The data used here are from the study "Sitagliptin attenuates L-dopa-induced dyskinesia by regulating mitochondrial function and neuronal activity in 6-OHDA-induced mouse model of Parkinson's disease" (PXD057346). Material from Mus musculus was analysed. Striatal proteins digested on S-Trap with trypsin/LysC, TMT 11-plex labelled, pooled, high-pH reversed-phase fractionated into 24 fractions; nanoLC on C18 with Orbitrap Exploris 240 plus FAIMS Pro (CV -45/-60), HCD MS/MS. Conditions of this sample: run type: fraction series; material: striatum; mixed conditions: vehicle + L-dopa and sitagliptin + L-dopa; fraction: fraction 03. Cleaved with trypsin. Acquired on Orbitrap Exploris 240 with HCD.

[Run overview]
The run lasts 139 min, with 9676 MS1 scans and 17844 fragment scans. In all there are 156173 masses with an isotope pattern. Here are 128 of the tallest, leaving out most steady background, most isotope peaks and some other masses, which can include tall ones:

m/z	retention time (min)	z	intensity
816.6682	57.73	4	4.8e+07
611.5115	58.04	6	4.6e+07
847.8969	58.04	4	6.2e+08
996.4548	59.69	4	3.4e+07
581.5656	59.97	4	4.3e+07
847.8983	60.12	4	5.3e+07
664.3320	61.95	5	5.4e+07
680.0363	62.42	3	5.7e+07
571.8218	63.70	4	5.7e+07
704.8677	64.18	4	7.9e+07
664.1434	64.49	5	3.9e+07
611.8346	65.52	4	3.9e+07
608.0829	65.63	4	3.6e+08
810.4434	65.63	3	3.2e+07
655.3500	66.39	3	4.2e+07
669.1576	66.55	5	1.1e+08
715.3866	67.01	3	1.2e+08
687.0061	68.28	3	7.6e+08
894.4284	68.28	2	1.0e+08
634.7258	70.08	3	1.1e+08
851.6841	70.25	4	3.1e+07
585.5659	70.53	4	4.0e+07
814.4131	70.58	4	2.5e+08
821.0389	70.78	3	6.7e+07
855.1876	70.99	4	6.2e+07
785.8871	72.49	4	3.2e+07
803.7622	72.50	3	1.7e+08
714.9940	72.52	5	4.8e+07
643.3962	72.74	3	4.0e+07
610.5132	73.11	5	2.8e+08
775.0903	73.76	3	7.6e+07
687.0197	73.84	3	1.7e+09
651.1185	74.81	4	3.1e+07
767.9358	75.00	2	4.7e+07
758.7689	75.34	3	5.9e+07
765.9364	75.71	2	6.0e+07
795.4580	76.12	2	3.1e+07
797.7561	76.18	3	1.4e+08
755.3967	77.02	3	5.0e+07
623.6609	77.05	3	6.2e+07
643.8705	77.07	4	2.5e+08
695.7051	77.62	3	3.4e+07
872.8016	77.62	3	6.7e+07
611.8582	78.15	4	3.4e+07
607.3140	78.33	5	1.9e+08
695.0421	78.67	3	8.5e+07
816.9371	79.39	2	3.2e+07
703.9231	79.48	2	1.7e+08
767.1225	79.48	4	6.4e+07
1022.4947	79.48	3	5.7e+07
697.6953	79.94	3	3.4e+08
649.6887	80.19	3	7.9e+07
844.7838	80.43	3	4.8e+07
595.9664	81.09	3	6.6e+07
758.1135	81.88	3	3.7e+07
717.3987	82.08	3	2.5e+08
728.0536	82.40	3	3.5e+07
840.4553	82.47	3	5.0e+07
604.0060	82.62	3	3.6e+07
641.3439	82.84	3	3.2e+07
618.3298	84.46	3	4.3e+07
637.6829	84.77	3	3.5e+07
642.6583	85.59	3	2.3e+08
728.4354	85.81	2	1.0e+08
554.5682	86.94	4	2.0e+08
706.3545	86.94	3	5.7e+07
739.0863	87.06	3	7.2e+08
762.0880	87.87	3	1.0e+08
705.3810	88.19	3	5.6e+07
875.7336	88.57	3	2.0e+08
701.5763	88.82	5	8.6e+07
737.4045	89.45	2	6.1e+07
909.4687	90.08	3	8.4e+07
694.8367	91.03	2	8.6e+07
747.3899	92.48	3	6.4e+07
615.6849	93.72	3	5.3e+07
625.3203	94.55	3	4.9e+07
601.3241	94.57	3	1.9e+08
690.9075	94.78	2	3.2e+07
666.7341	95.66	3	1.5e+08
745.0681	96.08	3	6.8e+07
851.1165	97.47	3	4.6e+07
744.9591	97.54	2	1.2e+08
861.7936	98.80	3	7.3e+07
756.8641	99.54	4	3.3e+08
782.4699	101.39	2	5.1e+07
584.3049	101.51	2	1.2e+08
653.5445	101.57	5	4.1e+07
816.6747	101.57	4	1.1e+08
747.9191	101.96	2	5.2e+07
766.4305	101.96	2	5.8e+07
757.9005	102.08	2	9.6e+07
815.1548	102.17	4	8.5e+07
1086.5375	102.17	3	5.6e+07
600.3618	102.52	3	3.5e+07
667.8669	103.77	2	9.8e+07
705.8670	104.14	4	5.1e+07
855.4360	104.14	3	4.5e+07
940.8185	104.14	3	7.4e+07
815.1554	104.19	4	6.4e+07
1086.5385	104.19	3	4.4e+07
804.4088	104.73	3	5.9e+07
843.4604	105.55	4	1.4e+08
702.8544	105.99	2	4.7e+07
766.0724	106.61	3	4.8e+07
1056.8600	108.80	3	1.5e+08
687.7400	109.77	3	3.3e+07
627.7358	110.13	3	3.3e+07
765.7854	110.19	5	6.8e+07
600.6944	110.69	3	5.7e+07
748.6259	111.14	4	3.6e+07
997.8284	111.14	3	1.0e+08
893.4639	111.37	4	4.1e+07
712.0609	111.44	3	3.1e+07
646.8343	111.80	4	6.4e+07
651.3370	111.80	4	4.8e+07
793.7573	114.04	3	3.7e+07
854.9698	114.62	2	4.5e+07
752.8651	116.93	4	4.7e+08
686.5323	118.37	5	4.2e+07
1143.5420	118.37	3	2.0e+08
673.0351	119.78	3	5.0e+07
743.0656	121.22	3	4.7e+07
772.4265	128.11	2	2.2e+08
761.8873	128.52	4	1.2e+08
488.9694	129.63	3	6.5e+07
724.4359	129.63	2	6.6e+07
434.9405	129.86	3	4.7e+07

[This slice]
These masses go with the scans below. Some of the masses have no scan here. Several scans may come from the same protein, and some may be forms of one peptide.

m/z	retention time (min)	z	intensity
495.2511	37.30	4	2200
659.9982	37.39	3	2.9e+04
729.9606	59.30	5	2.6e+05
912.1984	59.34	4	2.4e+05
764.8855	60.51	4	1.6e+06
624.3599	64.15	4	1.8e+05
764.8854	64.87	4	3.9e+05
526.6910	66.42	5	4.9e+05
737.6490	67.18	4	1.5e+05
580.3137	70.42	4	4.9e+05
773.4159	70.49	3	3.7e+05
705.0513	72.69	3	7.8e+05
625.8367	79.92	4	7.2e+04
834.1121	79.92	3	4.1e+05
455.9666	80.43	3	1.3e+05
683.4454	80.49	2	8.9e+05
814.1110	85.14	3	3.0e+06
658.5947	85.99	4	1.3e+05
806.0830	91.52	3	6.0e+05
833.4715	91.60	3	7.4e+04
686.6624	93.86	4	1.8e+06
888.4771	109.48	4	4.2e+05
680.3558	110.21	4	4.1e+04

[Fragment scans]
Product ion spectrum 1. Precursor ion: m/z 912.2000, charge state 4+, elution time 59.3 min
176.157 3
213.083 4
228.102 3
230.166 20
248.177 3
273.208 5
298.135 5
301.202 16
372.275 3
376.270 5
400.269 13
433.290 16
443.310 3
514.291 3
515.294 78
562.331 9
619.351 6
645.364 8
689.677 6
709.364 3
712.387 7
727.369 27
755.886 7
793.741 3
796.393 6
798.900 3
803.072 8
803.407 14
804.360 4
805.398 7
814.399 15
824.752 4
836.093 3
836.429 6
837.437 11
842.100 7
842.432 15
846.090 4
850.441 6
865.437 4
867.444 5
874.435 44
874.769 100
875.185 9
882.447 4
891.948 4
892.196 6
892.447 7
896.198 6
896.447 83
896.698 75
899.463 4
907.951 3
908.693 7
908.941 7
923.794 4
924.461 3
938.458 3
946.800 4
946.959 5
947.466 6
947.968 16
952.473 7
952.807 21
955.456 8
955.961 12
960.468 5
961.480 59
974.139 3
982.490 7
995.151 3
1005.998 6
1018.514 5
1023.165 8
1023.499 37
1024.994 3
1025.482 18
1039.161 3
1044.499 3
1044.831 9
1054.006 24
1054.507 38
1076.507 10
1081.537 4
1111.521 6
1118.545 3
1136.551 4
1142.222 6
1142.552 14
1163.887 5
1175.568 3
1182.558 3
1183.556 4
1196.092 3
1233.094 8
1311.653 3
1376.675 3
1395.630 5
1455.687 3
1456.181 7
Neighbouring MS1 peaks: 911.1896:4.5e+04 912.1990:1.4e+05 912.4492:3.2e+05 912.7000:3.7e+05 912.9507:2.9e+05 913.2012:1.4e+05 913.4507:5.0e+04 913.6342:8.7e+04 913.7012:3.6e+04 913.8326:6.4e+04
Hits:
* (tmt)-AVDPDSPAEASGLRAQDRIVEVN(deam)GVC(cam)M(ox)EGK(tmt) (confidence 85%)
Source protein: Na(+)/H(+) exchange regulatory cofactor NHE-RF1 (Nherf1, P70441)
Ions assigned: 230.17 -> whole tag, 273.21 -> a1, 298.14 -> internal-PAE, 301.20 -> b1, 372.28 -> a2, 376.27 -> y1, 400.27 -> b2, 433.29 -> y2, 515.29 -> b3, 562.33 -> y3, 645.36 -> y4-CH4SO, 709.36 -> y4, 727.37 -> b5, 796.39 -> b6-H2O, 803.07 -> b21(3+), 803.41 -> b21(3+) isotope, 805.40 -> y5-CH4SO, 814.40 -> b6, 836.09 -> b22(3+), 836.43 -> b22(3+) isotope, 874.44 -> b23(3+), 874.77 -> b23(3+) isotope, 896.20 -> p-CH4SO(4+), 955.46 -> b17(2+), 955.96 -> b17(2+) isotope, 961.48 -> y7-CH4SO, 982.49 -> b8, 1024.99 -> b18-NH3(2+), 1025.48 -> y7, 1044.50 -> y27(3+), 1044.83 -> y27(3+) isotope, 1076.51 -> y8-CH4SO, 1081.54 -> b19-NH3(2+), 1111.52 -> b9, 1175.57 -> y9-CH4SO, 1182.56 -> b10

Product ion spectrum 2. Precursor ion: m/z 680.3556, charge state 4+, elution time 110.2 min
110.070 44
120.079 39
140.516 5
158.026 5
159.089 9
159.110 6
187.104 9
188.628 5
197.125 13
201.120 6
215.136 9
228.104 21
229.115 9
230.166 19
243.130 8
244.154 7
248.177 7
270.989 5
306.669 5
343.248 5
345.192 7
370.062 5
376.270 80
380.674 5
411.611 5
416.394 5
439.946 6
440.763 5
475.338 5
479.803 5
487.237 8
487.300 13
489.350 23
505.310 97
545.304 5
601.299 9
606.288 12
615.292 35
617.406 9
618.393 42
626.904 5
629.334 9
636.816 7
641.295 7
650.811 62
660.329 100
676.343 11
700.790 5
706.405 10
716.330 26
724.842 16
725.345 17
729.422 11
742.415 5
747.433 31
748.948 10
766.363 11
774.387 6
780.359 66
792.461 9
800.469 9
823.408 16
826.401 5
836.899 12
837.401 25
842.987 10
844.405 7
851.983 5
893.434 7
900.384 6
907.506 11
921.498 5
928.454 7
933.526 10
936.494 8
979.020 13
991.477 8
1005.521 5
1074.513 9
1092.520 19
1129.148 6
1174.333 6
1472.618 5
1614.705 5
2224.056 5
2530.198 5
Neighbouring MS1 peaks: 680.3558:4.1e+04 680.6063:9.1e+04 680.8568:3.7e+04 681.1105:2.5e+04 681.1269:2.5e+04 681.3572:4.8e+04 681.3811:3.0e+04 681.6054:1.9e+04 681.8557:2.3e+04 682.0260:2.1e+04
Hits:
* (tmt)-DSLDPSFTHAMQLLSVEIEK(tmt) (confidence 99%)
Source protein: KH domain-containing, RNA-binding, signal transduction-associated protein 1 (Khdrbs1, Q60749)
Ions assigned: 110.07 -> imm(H), 120.08 -> imm(F), 159.11 -> internal-SV-CO, 187.10 -> internal-SV, 201.12 -> internal-SL, 215.14 -> internal-EI-CO, 229.12 -> internal-LD, 230.17 -> whole tag, 243.13 -> internal-EI, 244.15 -> y2-H2O(2+), 345.19 -> b1, 376.27 -> y1, 487.30 -> y2-H2O, 505.31 -> y2, 545.30 -> b3, 606.29 -> b9-H2O(2+), 615.29 -> b9(2+), 618.39 -> y3, 641.30 -> internal-PSFTHA, 650.81 -> b10(2+), 660.33 -> b4, 716.33 -> b11(2+), 729.42 -> y4-H2O, 747.43 -> y4, 780.36 -> b12(2+), 826.40 -> b6-H2O, 836.90 -> b13(2+), 844.41 -> b6, 893.43 -> b14(2+), 933.53 -> y6, 991.48 -> b7, 1074.51 -> b8-H2O, 1092.52 -> b8

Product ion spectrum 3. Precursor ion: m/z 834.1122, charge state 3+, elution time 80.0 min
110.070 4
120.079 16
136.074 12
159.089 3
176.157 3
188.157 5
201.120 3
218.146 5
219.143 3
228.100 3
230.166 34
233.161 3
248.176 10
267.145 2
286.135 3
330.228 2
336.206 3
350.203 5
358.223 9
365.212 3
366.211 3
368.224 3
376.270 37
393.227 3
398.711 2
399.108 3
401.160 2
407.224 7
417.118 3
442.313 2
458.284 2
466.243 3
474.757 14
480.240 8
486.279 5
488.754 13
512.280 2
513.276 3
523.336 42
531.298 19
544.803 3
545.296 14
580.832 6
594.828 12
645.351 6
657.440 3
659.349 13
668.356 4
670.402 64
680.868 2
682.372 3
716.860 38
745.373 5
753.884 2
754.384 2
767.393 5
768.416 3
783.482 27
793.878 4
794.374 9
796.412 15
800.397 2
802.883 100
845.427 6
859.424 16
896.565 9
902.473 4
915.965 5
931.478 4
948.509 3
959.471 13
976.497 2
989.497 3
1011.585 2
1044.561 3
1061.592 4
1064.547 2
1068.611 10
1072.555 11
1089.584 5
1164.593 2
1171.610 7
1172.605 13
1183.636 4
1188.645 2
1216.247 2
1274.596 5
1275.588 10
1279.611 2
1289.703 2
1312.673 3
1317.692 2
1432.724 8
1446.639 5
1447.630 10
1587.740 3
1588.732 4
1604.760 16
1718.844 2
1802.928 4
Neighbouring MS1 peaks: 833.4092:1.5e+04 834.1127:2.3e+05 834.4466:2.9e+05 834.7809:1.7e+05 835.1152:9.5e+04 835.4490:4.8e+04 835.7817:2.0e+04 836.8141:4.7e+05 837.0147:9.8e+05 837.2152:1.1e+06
Hits:
* (tmt)-QQGRNYIVEDGDIIFFK(tmt) (confidence 99%)
Source protein: Obg-like ATPase 1 (Ola1, Q9CZ30)
Ions assigned: 120.08 -> imm(F), 136.07 -> imm(Y), 230.17 -> whole tag, 286.14 -> internal-GDI, 330.23 -> a1, 350.20 -> b4(2+), 358.22 -> b1, 376.27 -> y1, 398.71 -> b5-NH3(2+), 401.16 -> internal-VEDG, 407.22 -> b5(2+), 417.12 -> internal-EDGD, 458.28 -> a2, 480.24 -> b6-NH3(2+), 486.28 -> b2, 488.75 -> b6(2+), 523.34 -> y2, 545.30 -> b7(2+), 594.83 -> b8(2+), 659.35 -> b9(2+), 670.40 -> y3, 682.37 -> b4-NH3, 716.86 -> b10(2+), 745.37 -> b11(2+), 783.48 -> y4, 793.88 -> b12-H2O(2+), 794.37 -> b12-NH3(2+), 796.41 -> b5-NH3, 802.88 -> b12(2+), 859.42 -> b13(2+), 896.57 -> y5, 915.97 -> b14(2+), 948.51 -> a6, 959.47 -> b6-NH3, 976.50 -> b6, 989.50 -> b15(2+), 1011.59 -> y6, 1061.59 -> a7, 1068.61 -> y7, 1072.56 -> b7-NH3, 1089.58 -> b7, 1183.64 -> y8, 1188.65 -> b8, 1289.70 -> a9, 1312.67 -> y9, 1317.69 -> b9, 1432.72 -> b10, 1587.74 -> b12-NH3, 1588.73 -> b12-NH3 isotope, 1604.76 -> b12

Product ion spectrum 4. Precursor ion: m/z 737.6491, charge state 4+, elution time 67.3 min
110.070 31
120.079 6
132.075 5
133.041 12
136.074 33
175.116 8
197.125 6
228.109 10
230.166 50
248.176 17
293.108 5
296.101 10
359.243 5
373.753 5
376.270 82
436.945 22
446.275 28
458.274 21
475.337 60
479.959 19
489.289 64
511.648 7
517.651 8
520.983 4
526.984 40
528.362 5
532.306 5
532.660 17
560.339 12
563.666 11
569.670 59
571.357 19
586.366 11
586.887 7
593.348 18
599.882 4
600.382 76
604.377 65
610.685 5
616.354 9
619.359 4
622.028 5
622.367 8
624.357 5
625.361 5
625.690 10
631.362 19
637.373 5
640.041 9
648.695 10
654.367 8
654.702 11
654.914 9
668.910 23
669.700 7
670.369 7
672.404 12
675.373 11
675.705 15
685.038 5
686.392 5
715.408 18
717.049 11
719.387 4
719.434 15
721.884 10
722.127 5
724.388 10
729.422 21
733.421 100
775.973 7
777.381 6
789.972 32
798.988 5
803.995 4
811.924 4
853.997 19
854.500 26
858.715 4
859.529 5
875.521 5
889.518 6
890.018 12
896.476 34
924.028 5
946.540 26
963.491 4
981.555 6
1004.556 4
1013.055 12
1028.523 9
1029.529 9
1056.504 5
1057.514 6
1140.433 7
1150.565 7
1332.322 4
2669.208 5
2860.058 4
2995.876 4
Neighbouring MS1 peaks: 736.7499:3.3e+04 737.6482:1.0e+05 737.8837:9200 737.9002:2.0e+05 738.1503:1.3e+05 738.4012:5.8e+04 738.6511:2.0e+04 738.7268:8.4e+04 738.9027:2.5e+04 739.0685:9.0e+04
Hits:
* (tmt)-K(succ)LTGIK(tmt)HELQANC(cam)YEEVK(tmt) (confidence 90%)
Source protein: Cofilin-1 (Cfl1, P18760)
Ions assigned: 110.07 -> imm(H), 133.04 -> imm(C(cam)), 136.07 -> imm(Y), 230.17 -> whole tag, 293.11 -> internal-YE, 359.24 -> y1-NH3, 376.27 -> y1, 446.28 -> b7(3+), 458.27 -> b1, 475.34 -> y2, 489.29 -> b8(3+), 526.98 -> b9(3+), 528.36 -> internal-GIK(tmt), 569.67 -> b10(3+), 571.36 -> b2, 586.37 -> y3-H2O, 593.35 -> b11(3+), 600.38 -> b6(2+), 604.38 -> y3, 624.36 -> internal-K(tmt)HE, 631.36 -> b12(3+), 668.91 -> b7(2+), 672.40 -> b3, 715.41 -> y4-H2O, 729.42 -> b4, 733.42 -> y4, 789.97 -> b9(2+), 854.00 -> b10(2+), 854.50 -> b10(2+) isotope, 889.52 -> b11(2+), 890.02 -> b11(2+) isotope, 896.48 -> y5, 946.54 -> b12(2+), 1056.50 -> y6, 1057.51 -> y6 isotope

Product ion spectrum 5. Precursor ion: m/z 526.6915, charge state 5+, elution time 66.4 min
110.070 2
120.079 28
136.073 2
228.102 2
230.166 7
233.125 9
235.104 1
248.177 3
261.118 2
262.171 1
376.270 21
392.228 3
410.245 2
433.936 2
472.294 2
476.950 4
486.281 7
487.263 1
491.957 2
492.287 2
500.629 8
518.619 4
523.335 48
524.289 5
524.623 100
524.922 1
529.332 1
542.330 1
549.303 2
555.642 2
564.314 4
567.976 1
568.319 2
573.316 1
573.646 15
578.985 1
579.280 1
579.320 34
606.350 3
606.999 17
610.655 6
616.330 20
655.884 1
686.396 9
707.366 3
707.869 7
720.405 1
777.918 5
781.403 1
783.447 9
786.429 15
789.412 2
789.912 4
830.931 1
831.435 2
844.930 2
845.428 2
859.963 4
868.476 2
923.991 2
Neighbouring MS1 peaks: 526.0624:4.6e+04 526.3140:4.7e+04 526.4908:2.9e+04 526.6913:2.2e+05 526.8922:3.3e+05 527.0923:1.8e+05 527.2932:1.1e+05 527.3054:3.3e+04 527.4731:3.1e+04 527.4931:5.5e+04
Hits:
* (tmt)-EQVK(tmt)REVEDFQPYFK(tmt) (confidence 99%)
Source protein: Peroxiredoxin-like 2A (Prxl2a, Q9CYH2)
Ions assigned: 120.08 -> imm(F), 136.07 -> imm(Y), 230.17 -> whole tag, 233.13 -> internal-PY-CO, 261.12 -> internal-PY, 262.17 -> y2(2+), 376.27 -> y1, 392.23 -> y4(2+), 410.25 -> b6(3+), 472.29 -> b4(2+), 486.28 -> b8(3+), 487.26 -> b2, 523.34 -> y2, 524.62 -> b9(3+), 568.32 -> b3-H2O, 573.65 -> b10(3+), 606.35 -> b6-NH3(2+), 616.33 -> b11(3+), 655.88 -> b7-NH3(2+), 686.40 -> y3, 720.41 -> b8-NH3(2+), 777.92 -> b9-NH3(2+), 783.45 -> y4, 786.43 -> b9(2+), 859.96 -> b10(2+), 923.99 -> b11(2+)

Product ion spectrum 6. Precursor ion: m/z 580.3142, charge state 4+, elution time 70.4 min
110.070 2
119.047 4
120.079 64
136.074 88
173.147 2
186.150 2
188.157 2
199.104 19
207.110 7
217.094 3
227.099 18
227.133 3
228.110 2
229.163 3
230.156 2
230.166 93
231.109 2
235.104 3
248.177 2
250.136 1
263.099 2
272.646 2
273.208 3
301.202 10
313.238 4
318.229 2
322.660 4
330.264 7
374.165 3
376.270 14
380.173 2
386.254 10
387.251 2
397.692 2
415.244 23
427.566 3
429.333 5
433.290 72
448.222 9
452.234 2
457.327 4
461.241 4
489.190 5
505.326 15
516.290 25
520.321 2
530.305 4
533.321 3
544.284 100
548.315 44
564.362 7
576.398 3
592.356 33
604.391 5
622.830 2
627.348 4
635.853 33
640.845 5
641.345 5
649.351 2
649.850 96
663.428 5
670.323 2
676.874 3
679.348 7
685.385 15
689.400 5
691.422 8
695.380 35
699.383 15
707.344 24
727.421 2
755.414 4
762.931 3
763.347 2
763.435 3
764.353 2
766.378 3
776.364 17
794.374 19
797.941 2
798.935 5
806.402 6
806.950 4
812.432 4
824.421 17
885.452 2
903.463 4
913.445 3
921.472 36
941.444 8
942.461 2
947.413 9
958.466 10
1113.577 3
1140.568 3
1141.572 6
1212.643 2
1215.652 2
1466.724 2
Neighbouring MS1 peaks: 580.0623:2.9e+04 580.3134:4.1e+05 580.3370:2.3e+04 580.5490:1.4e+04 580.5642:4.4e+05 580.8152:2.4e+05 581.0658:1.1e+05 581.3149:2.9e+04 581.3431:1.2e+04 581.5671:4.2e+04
Hits:
* (tmt)-ANEYSFK(tmt)VPEFDGK(tmt) (confidence 99%)
Source protein: [Pyruvate dehydrogenase [acetyl-transferring]]-phosphatase 1, mitochondrial (Pdp1, Q3UV70)
Ions assigned: 120.08 -> imm(F), 136.07 -> imm(Y), 199.10 -> internal-PE-CO, 207.11 -> internal-SF-CO, 217.09 -> internal-SF-H2O, 227.10 -> internal-PE, 230.17 -> whole tag, 235.10 -> internal-SF, 263.10 -> internal-FD, 273.21 -> a1, 301.20 -> b1, 374.17 -> internal-PEF, 376.27 -> y1, 387.25 -> a2, 415.24 -> b2, 429.33 -> internal-K(tmt)V-CO, 433.29 -> y2, 452.23 -> y6-H2O(2+), 457.33 -> internal-K(tmt)V, 461.24 -> y6(2+), 489.19 -> internal-PEFD, 505.33 -> internal-FK(tmt), 516.29 -> a3, 530.31 -> y3-H2O, 544.28 -> b3, 548.32 -> y3, 592.36 -> internal-SFK(tmt), 604.39 -> internal-FK(tmt)V, 640.85 -> b7-H2O(2+), 641.35 -> b7-H2O(2+) isotope, 649.85 -> b7(2+), 679.35 -> a4, 689.40 -> y8(2+), 691.42 -> internal-SFK(tmt)V, 695.38 -> y4, 699.38 -> b8(2+), 707.34 -> b4, 755.41 -> internal-YSFK(tmt), 762.93 -> y9(2+), 763.44 -> y9(2+) isotope, 766.38 -> a5, 776.36 -> b5-H2O, 794.37 -> b5, 797.94 -> y10-NH3(2+), 812.43 -> b10(2+), 824.42 -> y5, 903.46 -> y6-H2O, 913.45 -> a6, 921.47 -> y6, 941.44 -> b6

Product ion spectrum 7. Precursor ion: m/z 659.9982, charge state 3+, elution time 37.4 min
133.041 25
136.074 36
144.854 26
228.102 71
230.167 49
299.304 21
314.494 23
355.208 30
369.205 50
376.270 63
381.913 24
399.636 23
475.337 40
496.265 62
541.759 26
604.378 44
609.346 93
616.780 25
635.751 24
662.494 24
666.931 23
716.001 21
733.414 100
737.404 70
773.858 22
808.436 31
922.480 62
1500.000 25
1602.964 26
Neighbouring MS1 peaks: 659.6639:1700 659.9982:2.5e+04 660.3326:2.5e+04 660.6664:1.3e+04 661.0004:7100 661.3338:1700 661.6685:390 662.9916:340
Against scan 4, the neutral mass is about 969.59 Da lighter. Recurring here: scan 4's y1, y2, y3 and y4. Moved by the same mass, divided by the ion's charge: scan 4's b10(2+) to 369.21 (b4(2+) here).
Hits:
* (tmt)-HELQANC(cam)YEEVK(tmt) (confidence 99%)
Source protein: Cofilin-1 (Cfl1, P18760)
Ions assigned: 133.04 -> imm(C(cam)), 136.07 -> imm(Y), 230.17 -> whole tag, 369.21 -> b4(2+), 376.27 -> y1, 475.34 -> y2, 496.27 -> b2, 541.76 -> b7(2+), 604.38 -> y3, 609.35 -> b3, 733.41 -> y4, 737.40 -> b4, 808.44 -> b5, 922.48 -> b6

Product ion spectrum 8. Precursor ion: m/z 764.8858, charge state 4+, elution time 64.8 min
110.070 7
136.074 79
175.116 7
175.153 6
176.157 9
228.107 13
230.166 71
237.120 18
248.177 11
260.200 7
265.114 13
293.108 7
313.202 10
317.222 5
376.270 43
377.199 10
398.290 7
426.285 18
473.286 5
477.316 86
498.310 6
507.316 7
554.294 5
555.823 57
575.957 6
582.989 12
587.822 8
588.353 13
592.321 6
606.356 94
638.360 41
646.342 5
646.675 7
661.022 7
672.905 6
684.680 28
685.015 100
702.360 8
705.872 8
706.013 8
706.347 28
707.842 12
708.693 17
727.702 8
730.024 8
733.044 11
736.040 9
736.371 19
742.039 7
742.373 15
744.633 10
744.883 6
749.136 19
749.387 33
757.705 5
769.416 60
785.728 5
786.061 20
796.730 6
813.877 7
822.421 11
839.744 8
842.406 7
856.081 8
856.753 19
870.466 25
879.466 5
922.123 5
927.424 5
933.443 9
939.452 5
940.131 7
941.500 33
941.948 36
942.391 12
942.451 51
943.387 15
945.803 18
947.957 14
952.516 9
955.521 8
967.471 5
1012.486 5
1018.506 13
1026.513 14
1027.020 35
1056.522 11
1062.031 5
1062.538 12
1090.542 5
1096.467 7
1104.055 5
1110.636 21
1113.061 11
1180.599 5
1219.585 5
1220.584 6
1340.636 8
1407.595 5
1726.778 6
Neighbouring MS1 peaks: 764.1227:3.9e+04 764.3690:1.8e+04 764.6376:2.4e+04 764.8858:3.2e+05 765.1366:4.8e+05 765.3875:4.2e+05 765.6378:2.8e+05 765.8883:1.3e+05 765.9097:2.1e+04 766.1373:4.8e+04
Hits:
* (tmt)-M(ox)LPDK(tmt)DC(cam)RYALYDATYETK(tmt) (confidence 99%)
Source protein: Cofilin-1 (Cfl1, P18760)
Ions assigned: 136.07 -> imm(Y), 230.17 -> whole tag, 376.27 -> y1, 377.20 -> b1, 426.29 -> b2-CH4SO, 477.32 -> y2, 587.82 -> b6(2+), 606.36 -> y3, 638.36 -> b4-CH4SO, 702.36 -> b4, 706.01 -> b13(3+), 769.42 -> y4, 785.73 -> y15(3+), 870.47 -> y5, 933.44 -> y13-NH3(2+), 941.50 -> y6, 941.95 -> y13(2+), 942.45 -> y13(2+) isotope, 1056.52 -> y7, 1110.64 -> b6-CH4SO, 1219.59 -> y8, 1220.58 -> y8 isotope

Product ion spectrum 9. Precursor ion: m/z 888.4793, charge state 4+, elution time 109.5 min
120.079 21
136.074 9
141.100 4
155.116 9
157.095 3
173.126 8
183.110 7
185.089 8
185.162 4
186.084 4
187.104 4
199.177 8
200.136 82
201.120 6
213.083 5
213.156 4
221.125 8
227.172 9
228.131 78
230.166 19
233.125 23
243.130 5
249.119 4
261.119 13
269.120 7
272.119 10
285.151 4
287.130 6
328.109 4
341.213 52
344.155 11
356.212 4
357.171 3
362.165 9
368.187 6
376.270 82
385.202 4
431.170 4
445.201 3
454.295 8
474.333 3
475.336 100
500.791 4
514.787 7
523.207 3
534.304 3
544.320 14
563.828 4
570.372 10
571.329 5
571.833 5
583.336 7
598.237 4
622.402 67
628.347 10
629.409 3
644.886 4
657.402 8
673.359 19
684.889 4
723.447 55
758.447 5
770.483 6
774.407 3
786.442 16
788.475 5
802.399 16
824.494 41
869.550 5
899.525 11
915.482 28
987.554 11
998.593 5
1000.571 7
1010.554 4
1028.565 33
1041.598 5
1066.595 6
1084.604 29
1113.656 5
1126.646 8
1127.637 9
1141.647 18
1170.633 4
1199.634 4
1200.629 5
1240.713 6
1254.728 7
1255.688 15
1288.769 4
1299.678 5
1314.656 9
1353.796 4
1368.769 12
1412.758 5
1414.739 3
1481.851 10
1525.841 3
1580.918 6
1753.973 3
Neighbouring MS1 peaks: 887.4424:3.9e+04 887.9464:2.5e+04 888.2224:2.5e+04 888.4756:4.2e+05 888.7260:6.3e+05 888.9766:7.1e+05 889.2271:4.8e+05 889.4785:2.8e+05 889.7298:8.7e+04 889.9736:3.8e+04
Hits:
* NIILEEGK(tmt)EILVGDVGQTVDDPYTTFVK(tmt) (confidence 99%)
Source protein: Cofilin-1 (Cfl1, P18760)
Ions assigned: 120.08 -> imm(F), 136.07 -> imm(Y), 157.10 -> internal-VG, 173.13 -> internal-TV-CO, 183.11 -> internal-TV-H2O, 185.09 -> internal-DP-CO, 185.16 -> internal-LV-CO, 186.08 -> internal-GQ, 199.18 -> internal-II-CO, 200.14 -> a2, 201.12 -> internal-TV, 213.08 -> internal-DP, 213.16 -> internal-LV, 221.13 -> internal-TF-CO, 227.17 -> internal-II, 228.13 -> b2, 230.17 -> whole tag, 233.13 -> internal-PY-CO, 243.13 -> internal-LE, 249.12 -> internal-TF, 261.12 -> internal-PY, 269.12 -> internal-GQT-H2O, 272.12 -> internal-VGD, 285.15 -> internal-VGQ, 287.13 -> internal-GQT, 328.11 -> internal-DDP, 341.21 -> b3, 344.16 -> internal-PYT-H2O, 356.21 -> internal-ILE, 362.17 -> internal-PYT, 376.27 -> y1, 385.20 -> internal-LVGD, 431.17 -> internal-TVDD, 454.30 -> b4, 475.34 -> y2, 544.32 -> internal-EGK(tmt), 563.83 -> b8(2+), 583.34 -> b5, 622.40 -> y3, 628.35 -> b9(2+), 657.40 -> internal-GK(tmt)EI, 673.36 -> internal-EEGK(tmt), 684.89 -> b10(2+), 723.45 -> y4, 824.49 -> y5, 987.55 -> y6, 1010.55 -> b17-NH3(2+), 1066.60 -> y7-H2O, 1084.60 -> y7, 1126.65 -> b8, 1199.63 -> y8, 1200.63 -> y8 isotope, 1255.69 -> b9, 1314.66 -> y9, 1368.77 -> b10, 1481.85 -> b11, 1580.92 -> b12

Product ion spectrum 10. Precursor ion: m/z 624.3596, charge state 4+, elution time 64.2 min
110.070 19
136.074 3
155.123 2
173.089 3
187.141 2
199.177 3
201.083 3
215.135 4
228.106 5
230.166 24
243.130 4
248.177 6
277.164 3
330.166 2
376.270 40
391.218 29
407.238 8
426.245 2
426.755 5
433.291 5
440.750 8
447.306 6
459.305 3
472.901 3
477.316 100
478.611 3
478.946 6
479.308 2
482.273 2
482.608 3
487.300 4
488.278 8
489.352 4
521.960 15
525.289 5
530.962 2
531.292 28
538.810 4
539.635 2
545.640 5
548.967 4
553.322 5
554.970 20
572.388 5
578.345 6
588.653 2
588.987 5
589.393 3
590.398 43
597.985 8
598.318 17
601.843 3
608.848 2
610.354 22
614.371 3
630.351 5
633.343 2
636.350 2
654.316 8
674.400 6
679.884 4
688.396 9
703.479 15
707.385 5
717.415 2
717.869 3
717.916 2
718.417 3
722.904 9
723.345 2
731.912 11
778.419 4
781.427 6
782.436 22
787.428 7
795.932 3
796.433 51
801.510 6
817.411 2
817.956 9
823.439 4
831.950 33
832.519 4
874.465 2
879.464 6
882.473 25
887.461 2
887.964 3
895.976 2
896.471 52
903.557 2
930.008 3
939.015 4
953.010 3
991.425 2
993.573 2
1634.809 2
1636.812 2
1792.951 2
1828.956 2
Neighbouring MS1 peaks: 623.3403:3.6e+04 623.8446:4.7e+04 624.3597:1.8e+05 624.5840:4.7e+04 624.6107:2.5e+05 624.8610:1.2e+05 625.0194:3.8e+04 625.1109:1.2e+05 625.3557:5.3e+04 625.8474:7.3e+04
Hits:
* (tmt)-K(tmt)VDRFN(deam)GVSEAELLTK(tmt) (confidence 98%)
Source protein: G/T mismatch-specific thymine DNA glycosylase (Tdg, P56581)
Ions assigned: 173.09 -> internal-EA-CO, 187.14 -> internal-LT-CO, 201.08 -> internal-EA, 215.14 -> internal-LT, 230.17 -> whole tag, 243.13 -> internal-EL, 376.27 -> y1, 407.24 -> b6(3+), 426.25 -> b7(3+), 459.31 -> y2-H2O, 477.32 -> y2, 479.31 -> b4(2+), 488.28 -> b9(3+), 531.29 -> b10(3+), 554.97 -> b11(3+), 572.39 -> y3-H2O, 590.40 -> y3, 597.99 -> b12(3+), 598.32 -> b12(3+) isotope, 601.84 -> b6-NH3(2+), 610.35 -> b6(2+), 630.35 -> b7-NH3(2+), 679.88 -> b8-NH3(2+), 688.40 -> b8(2+), 703.48 -> y4, 722.90 -> b9-H2O(2+), 731.91 -> b9(2+), 787.43 -> b10-H2O(2+), 796.43 -> b10(2+), 801.51 -> b3, 823.44 -> b11-NH3(2+), 831.95 -> b11(2+), 832.52 -> y5, 887.46 -> b12-H2O(2+), 887.96 -> b12-NH3(2+), 896.47 -> b12(2+), 903.56 -> y6, 953.01 -> b13(2+)

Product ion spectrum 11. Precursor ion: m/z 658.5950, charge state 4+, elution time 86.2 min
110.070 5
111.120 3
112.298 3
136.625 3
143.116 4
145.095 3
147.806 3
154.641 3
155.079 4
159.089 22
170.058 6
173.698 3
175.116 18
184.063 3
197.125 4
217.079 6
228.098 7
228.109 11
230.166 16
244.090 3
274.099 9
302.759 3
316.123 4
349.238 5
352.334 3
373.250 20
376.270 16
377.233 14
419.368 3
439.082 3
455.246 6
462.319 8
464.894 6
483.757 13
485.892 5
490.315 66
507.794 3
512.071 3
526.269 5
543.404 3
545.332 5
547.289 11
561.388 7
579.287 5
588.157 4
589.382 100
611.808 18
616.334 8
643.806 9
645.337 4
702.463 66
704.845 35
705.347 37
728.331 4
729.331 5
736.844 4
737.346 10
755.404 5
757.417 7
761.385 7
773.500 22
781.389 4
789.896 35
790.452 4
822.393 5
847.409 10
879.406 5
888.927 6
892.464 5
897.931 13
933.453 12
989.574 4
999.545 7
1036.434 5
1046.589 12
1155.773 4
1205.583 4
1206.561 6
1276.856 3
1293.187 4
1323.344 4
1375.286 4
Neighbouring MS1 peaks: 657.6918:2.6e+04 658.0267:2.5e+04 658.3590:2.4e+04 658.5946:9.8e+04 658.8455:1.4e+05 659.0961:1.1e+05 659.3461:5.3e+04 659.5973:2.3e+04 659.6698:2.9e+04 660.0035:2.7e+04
Hits:
* (tmt)-FLVLATDGLWETM(ox)HRQDVVR (confidence 99%)
Source protein: [Pyruvate dehydrogenase [acetyl-transferring]]-phosphatase 1, mitochondrial (Pdp1, Q3UV70)
Ions assigned: 110.07 -> imm(H), 159.09 -> imm(W), 175.12 -> y1, 217.08 -> internal-TD, 230.17 -> whole tag, 244.09 -> internal-QD, 274.10 -> internal-TDG, 316.12 -> internal-WE, 349.24 -> a1, 373.25 -> y3, 377.23 -> b1, 455.25 -> y7(2+), 462.32 -> a2, 490.32 -> b2, 547.29 -> y9-CH4SO(2+), 561.39 -> a3, 579.29 -> y9(2+), 589.38 -> b3, 611.81 -> y10-CH4SO(2+), 616.33 -> y5, 643.81 -> y10(2+), 702.46 -> b4, 704.85 -> y11-CH4SO(2+), 705.35 -> y11-CH4SO(2+) isotope, 728.33 -> y11-NH3(2+), 736.84 -> y11(2+), 755.40 -> y6-NH3, 773.50 -> b5, 847.41 -> y14-CH4SO(2+), 879.41 -> y14(2+), 892.46 -> y7-NH3, 989.57 -> b7, 1046.59 -> b8

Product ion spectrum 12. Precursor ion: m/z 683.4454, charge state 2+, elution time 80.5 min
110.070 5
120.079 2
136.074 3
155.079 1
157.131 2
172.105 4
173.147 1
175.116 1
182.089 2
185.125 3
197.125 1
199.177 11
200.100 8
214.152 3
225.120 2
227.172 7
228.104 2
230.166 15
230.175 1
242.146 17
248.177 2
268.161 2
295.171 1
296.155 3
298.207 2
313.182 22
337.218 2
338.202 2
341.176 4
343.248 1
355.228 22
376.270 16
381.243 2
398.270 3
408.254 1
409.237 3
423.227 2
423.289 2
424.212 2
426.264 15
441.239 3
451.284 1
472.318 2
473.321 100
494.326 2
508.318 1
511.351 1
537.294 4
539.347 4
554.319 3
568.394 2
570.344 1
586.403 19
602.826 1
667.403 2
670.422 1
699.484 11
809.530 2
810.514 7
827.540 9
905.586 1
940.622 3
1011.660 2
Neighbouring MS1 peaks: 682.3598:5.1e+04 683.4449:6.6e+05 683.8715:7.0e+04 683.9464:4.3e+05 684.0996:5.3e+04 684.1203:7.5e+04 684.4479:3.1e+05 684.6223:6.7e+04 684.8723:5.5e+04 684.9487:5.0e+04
Hits:
* ILQAIQLLPK(tmt) (confidence 99%)
Source protein: Ankyrin repeat and sterile alpha motif domain-containing protein 1B (Anks1b, Q8BIZ1)
Ions assigned: 157.13 -> internal-AI-CO, 172.11 -> internal-QA-CO, 185.13 -> internal-AI, 199.18 -> a2, 200.10 -> internal-QA, 214.15 -> internal-LQ-CO, 227.17 -> b2, 230.17 -> whole tag, 242.15 -> internal-LQ, 313.18 -> internal-LQA, 337.22 -> b3-H2O, 338.20 -> b3-NH3, 355.23 -> b3, 376.27 -> y1, 398.27 -> a4, 408.25 -> b4-H2O, 409.24 -> b4-NH3, 426.26 -> b4, 441.24 -> internal-QAIQ, 473.32 -> y2, 511.35 -> a5, 539.35 -> b5, 568.39 -> y3-H2O, 586.40 -> y3, 667.40 -> b6, 699.48 -> y4, 810.51 -> y5-NH3, 827.54 -> y5, 940.62 -> y6, 1011.66 -> y7

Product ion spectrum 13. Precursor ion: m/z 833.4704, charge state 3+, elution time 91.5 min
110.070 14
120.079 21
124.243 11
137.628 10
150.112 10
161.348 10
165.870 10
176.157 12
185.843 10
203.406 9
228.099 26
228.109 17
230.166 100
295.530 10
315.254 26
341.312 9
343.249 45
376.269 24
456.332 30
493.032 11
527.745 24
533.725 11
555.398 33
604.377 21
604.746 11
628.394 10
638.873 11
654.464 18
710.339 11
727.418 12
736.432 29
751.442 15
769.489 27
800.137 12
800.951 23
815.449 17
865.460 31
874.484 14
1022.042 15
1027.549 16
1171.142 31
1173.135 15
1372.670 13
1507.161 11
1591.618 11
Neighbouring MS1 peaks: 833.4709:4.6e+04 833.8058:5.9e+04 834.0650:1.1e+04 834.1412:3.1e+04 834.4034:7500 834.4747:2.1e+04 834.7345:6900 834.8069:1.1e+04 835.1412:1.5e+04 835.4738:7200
Hits:
* (tmt)-LLVVDK(tmt)ETDEFFK(succ)K(tmt) (confidence 90%)
Source protein: Na(+)/H(+) exchange regulatory cofactor NHE-RF1 (Nherf1, P70441)
Ions assigned: 120.08 -> imm(F), 230.17 -> whole tag, 315.25 -> a1, 343.25 -> b1, 376.27 -> y1, 456.33 -> b2, 555.40 -> b3, 604.38 -> y2, 628.39 -> b7(2+), 654.46 -> b4, 727.42 -> b9-H2O(2+), 736.43 -> b9(2+), 751.44 -> y3, 769.49 -> b5, 800.95 -> b10(2+), 865.46 -> y9(2+), 874.48 -> b11(2+), 1022.04 -> y12(2+), 1027.55 -> y5, 1372.67 -> y8

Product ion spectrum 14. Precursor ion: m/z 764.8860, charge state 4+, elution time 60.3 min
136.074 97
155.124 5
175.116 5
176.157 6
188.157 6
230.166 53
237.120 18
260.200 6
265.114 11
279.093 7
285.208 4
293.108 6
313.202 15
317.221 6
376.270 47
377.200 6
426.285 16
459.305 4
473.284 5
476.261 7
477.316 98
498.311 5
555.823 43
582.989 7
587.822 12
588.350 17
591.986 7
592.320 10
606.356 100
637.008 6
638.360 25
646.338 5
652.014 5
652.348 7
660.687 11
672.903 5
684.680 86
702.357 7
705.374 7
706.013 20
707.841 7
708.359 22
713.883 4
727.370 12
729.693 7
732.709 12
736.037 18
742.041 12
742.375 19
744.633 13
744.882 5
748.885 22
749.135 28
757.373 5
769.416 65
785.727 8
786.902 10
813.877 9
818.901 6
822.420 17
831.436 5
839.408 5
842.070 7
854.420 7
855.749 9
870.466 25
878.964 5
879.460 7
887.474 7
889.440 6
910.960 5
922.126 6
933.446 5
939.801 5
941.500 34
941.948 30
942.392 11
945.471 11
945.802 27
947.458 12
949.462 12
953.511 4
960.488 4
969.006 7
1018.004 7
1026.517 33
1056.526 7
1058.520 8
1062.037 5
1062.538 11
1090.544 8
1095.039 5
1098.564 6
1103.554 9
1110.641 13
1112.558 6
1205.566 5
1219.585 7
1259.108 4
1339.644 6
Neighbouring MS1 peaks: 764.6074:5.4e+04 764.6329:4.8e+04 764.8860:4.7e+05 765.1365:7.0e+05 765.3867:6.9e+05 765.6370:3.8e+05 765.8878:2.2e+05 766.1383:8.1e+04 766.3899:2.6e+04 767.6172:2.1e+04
Same precursor as scan 8, but 4 min earlier. The peaks in common include that scan's y3, y4, y5, y6, y7, y8, y13(2+) and y15(3+).
Hits:
* (tmt)-M(ox)LPDK(tmt)DC(cam)RYALYDATYETK(tmt) (confidence 99%)
Source protein: Cofilin-1 (Cfl1, P18760)
Ions assigned: 136.07 -> imm(Y), 230.17 -> whole tag, 237.12 -> internal-TY-CO, 265.11 -> internal-TY, 279.09 -> internal-YD, 293.11 -> internal-YE, 376.27 -> y1, 377.20 -> b1, 426.29 -> b2-CH4SO, 459.31 -> y2-H2O, 473.28 -> internal-DK(tmt), 477.32 -> y2, 587.82 -> b6(2+), 588.35 -> y3-H2O, 606.36 -> y3, 638.36 -> b4-CH4SO, 702.36 -> b4, 706.01 -> b13(3+), 729.69 -> b14(3+), 748.89 -> p-CH4SO(4+), 749.14 -> p-CH4SO(4+) isotope, 769.42 -> y4, 785.73 -> y15(3+), 818.90 -> b9-NH3(2+), 854.42 -> b10-NH3(2+), 870.47 -> y5, 910.96 -> b11-NH3(2+), 941.50 -> y6, 941.95 -> y13(2+), 1056.53 -> y7, 1058.52 -> b13(2+), 1110.64 -> b6-CH4SO, 1219.59 -> y8

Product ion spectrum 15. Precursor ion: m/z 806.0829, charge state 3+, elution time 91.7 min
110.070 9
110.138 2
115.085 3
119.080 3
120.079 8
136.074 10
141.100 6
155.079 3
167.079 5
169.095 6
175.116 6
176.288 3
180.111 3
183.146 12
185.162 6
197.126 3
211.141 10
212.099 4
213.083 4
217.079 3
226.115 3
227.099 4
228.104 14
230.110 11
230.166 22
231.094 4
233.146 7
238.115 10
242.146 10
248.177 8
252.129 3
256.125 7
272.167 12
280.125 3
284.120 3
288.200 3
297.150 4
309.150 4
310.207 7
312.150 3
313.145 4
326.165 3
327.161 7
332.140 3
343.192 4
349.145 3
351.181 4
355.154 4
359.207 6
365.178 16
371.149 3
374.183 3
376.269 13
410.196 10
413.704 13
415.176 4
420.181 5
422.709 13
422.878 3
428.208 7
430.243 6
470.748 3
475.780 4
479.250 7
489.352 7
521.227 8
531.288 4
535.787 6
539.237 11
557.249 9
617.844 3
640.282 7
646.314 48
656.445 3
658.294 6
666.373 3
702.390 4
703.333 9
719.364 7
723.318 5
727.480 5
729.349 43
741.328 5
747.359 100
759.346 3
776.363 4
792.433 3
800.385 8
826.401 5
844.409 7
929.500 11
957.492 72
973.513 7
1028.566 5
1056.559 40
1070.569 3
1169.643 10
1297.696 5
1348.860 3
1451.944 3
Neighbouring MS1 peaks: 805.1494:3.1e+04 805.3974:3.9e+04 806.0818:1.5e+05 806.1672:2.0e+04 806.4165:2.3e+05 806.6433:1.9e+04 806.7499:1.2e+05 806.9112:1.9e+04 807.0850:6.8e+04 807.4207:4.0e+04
Hits:
* (tmt)-EATDTPIVIQPASATETTQLT (confidence 99%)
Source protein: DnaJ homolog subfamily C member 5 (Dnajc5, P60904)
Ions assigned: 141.10 -> internal-PA-CO, 169.10 -> internal-PA, 183.15 -> internal-PI-CO, 211.14 -> internal-PI, 212.10 -> internal-TQ-H2O, 213.08 -> internal-TE-H2O, 217.08 -> internal-TD, 226.12 -> internal-QP, 230.11 -> internal-TQ, 230.17 -> whole tag, 231.09 -> internal-TE, 233.15 -> y2, 238.12 -> internal-PAS-H2O, 242.15 -> internal-IQ, 256.13 -> internal-PAS, 297.15 -> internal-QPA, 310.21 -> internal-PIV, 327.16 -> internal-PASA, 332.14 -> internal-TET, 343.19 -> y3-H2O, 359.21 -> b1, 415.18 -> internal-TDTP, 428.21 -> internal-PASAT, 430.24 -> b2, 531.29 -> b3, 557.25 -> internal-PASATE, 646.31 -> b4, 719.36 -> a5, 729.35 -> b5-H2O, 747.36 -> b5, 826.40 -> b6-H2O, 844.41 -> b6, 929.50 -> a7, 957.49 -> b7, 1028.57 -> a8, 1056.56 -> b8, 1169.64 -> b9, 1297.70 -> b10

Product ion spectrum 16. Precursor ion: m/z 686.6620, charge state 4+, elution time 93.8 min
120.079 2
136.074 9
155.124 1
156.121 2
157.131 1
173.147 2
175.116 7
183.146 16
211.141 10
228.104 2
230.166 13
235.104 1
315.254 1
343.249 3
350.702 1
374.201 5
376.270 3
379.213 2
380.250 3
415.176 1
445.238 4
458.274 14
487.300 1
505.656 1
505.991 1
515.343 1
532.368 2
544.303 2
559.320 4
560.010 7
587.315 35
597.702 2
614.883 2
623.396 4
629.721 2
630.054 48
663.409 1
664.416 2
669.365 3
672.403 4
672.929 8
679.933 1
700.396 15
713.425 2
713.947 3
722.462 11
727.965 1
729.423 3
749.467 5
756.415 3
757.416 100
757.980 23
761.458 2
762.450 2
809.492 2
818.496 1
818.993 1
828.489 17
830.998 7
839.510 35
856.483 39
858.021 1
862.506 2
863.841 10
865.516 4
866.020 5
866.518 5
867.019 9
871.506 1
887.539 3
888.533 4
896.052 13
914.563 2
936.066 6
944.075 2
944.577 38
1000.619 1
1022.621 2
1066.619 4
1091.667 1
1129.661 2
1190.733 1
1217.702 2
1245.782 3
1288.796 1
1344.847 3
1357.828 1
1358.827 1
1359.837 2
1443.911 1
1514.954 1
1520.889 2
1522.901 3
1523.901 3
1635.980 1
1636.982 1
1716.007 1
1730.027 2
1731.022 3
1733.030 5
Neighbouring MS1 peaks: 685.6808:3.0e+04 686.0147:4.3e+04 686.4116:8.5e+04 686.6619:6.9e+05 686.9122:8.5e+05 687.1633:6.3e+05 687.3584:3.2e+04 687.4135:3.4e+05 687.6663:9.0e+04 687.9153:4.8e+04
Hits:
* (tmt)-LDELGVPLYAVVK(tmt)EQVK(tmt)R (confidence 99%)
Source protein: Peroxiredoxin-like 2A (Prxl2a, Q9CYH2)
Ions assigned: 136.07 -> imm(Y), 175.12 -> y1, 183.15 -> internal-PL-CO, 211.14 -> internal-PL, 230.17 -> whole tag, 235.10 -> internal-YA, 315.25 -> a1, 343.25 -> b1, 374.20 -> internal-PLY, 380.25 -> y4(2+), 415.18 -> internal-DELG, 445.24 -> internal-PLYA, 458.27 -> b2, 487.30 -> internal-K(tmt)E, 505.66 -> y9(3+), 505.99 -> y9(3+) isotope, 515.34 -> y2-NH3, 532.37 -> y2, 544.30 -> internal-PLYAV, 559.32 -> a3, 560.01 -> y10(3+), 587.32 -> b3, 597.70 -> y11(3+), 614.88 -> y6-NH3(2+), 623.40 -> y6(2+), 630.05 -> y12(3+), 664.42 -> y7-NH3(2+), 672.40 -> a4, 672.93 -> y7(2+), 700.40 -> b4, 713.95 -> y8-NH3(2+), 722.46 -> y8(2+), 729.42 -> a5, 749.47 -> y9-NH3(2+), 757.42 -> b5, 757.98 -> y9(2+), 828.49 -> a6, 831.00 -> y10-NH3(2+), 839.51 -> y10(2+), 856.48 -> b6, 871.51 -> y5-NH3, 887.54 -> y11-NH3(2+), 888.53 -> y5, 896.05 -> y11(2+), 936.07 -> y12-NH3(2+), 944.58 -> y12(2+), 1022.62 -> y14(2+), 1066.62 -> b8, 1245.78 -> y6, 1344.85 -> y7, 1443.91 -> y8, 1514.95 -> y9

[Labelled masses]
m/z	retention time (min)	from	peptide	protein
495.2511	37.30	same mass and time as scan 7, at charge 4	(tmt)-HELQANC(cam)YEEVK(tmt)	Cfl1
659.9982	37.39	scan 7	(tmt)-HELQANC(cam)YEEVK(tmt)	Cfl1
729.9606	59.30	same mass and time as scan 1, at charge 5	(tmt)-AVDPDSPAEASGLRAQDRIVEVN(deam)GVC(cam)M(ox)EGK(tmt)	Nherf1
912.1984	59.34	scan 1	(tmt)-AVDPDSPAEASGLRAQDRIVEVN(deam)GVC(cam)M(ox)EGK(tmt)	Nherf1
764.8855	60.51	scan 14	(tmt)-M(ox)LPDK(tmt)DC(cam)RYALYDATYETK(tmt)	Cfl1
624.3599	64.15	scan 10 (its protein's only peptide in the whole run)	(tmt)-K(tmt)VDRFN(deam)GVSEAELLTK(tmt)	Tdg (rests on one peptide)
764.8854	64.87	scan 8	(tmt)-M(ox)LPDK(tmt)DC(cam)RYALYDATYETK(tmt)	Cfl1
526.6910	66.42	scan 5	(tmt)-EQVK(tmt)REVEDFQPYFK(tmt)	Prxl2a
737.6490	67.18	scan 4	(tmt)-K(succ)LTGIK(tmt)HELQANC(cam)YEEVK(tmt)	Cfl1
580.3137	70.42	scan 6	(tmt)-ANEYSFK(tmt)VPEFDGK(tmt)	Pdp1
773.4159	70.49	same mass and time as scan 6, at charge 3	(tmt)-ANEYSFK(tmt)VPEFDGK(tmt)	Pdp1
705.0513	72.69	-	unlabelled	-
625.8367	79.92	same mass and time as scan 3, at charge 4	(tmt)-QQGRNYIVEDGDIIFFK(tmt)	Ola1
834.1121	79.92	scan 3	(tmt)-QQGRNYIVEDGDIIFFK(tmt)	Ola1
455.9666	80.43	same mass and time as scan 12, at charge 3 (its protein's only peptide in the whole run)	ILQAIQLLPK(tmt)	Anks1b (rests on one peptide)
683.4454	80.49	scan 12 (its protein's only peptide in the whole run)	ILQAIQLLPK(tmt)	Anks1b (rests on one peptide)
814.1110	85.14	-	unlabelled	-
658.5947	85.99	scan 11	(tmt)-FLVLATDGLWETM(ox)HRQDVVR	Pdp1
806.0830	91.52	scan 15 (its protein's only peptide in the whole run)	(tmt)-EATDTPIVIQPASATETTQLT	Dnajc5 (rests on one peptide)
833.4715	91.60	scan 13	(tmt)-LLVVDK(tmt)ETDEFFK(succ)K(tmt)	Nherf1
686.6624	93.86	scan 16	(tmt)-LDELGVPLYAVVK(tmt)EQVK(tmt)R	Prxl2a
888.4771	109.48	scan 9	NIILEEGK(tmt)EILVGDVGQTVDDPYTTFVK(tmt)	Cfl1
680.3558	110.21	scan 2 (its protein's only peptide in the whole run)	(tmt)-DSLDPSFTHAMQLLSVEIEK(tmt)	Khdrbs1 (rests on one peptide)

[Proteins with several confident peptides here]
- Scans 1 and 13: 2 peptides of Na(+)/H(+) exchange regulatory cofactor NHE-RF1 (Nherf1, P70441). These scans cover residues 176-205 and 223-236 of its 355 residues.
- Scans 4, 7, 8, 9 and 14: 4 peptides of Cofilin-1 (Cfl1, P18760). These scans cover residues 46-92 and 127-144 of its 166 residues.
- Scans 5 and 16: 2 peptides of Peroxiredoxin-like 2A (Prxl2a, Q9CYH2). These scans cover residues 91-118 of its 218 residues.
- Scans 6 and 11: 2 peptides of [Pyruvate dehydrogenase [acetyl-transferring]]-phosphatase 1, mitochondrial (Pdp1, Q3UV70). These scans cover residues 91-104 and 412-431 of its 538 residues.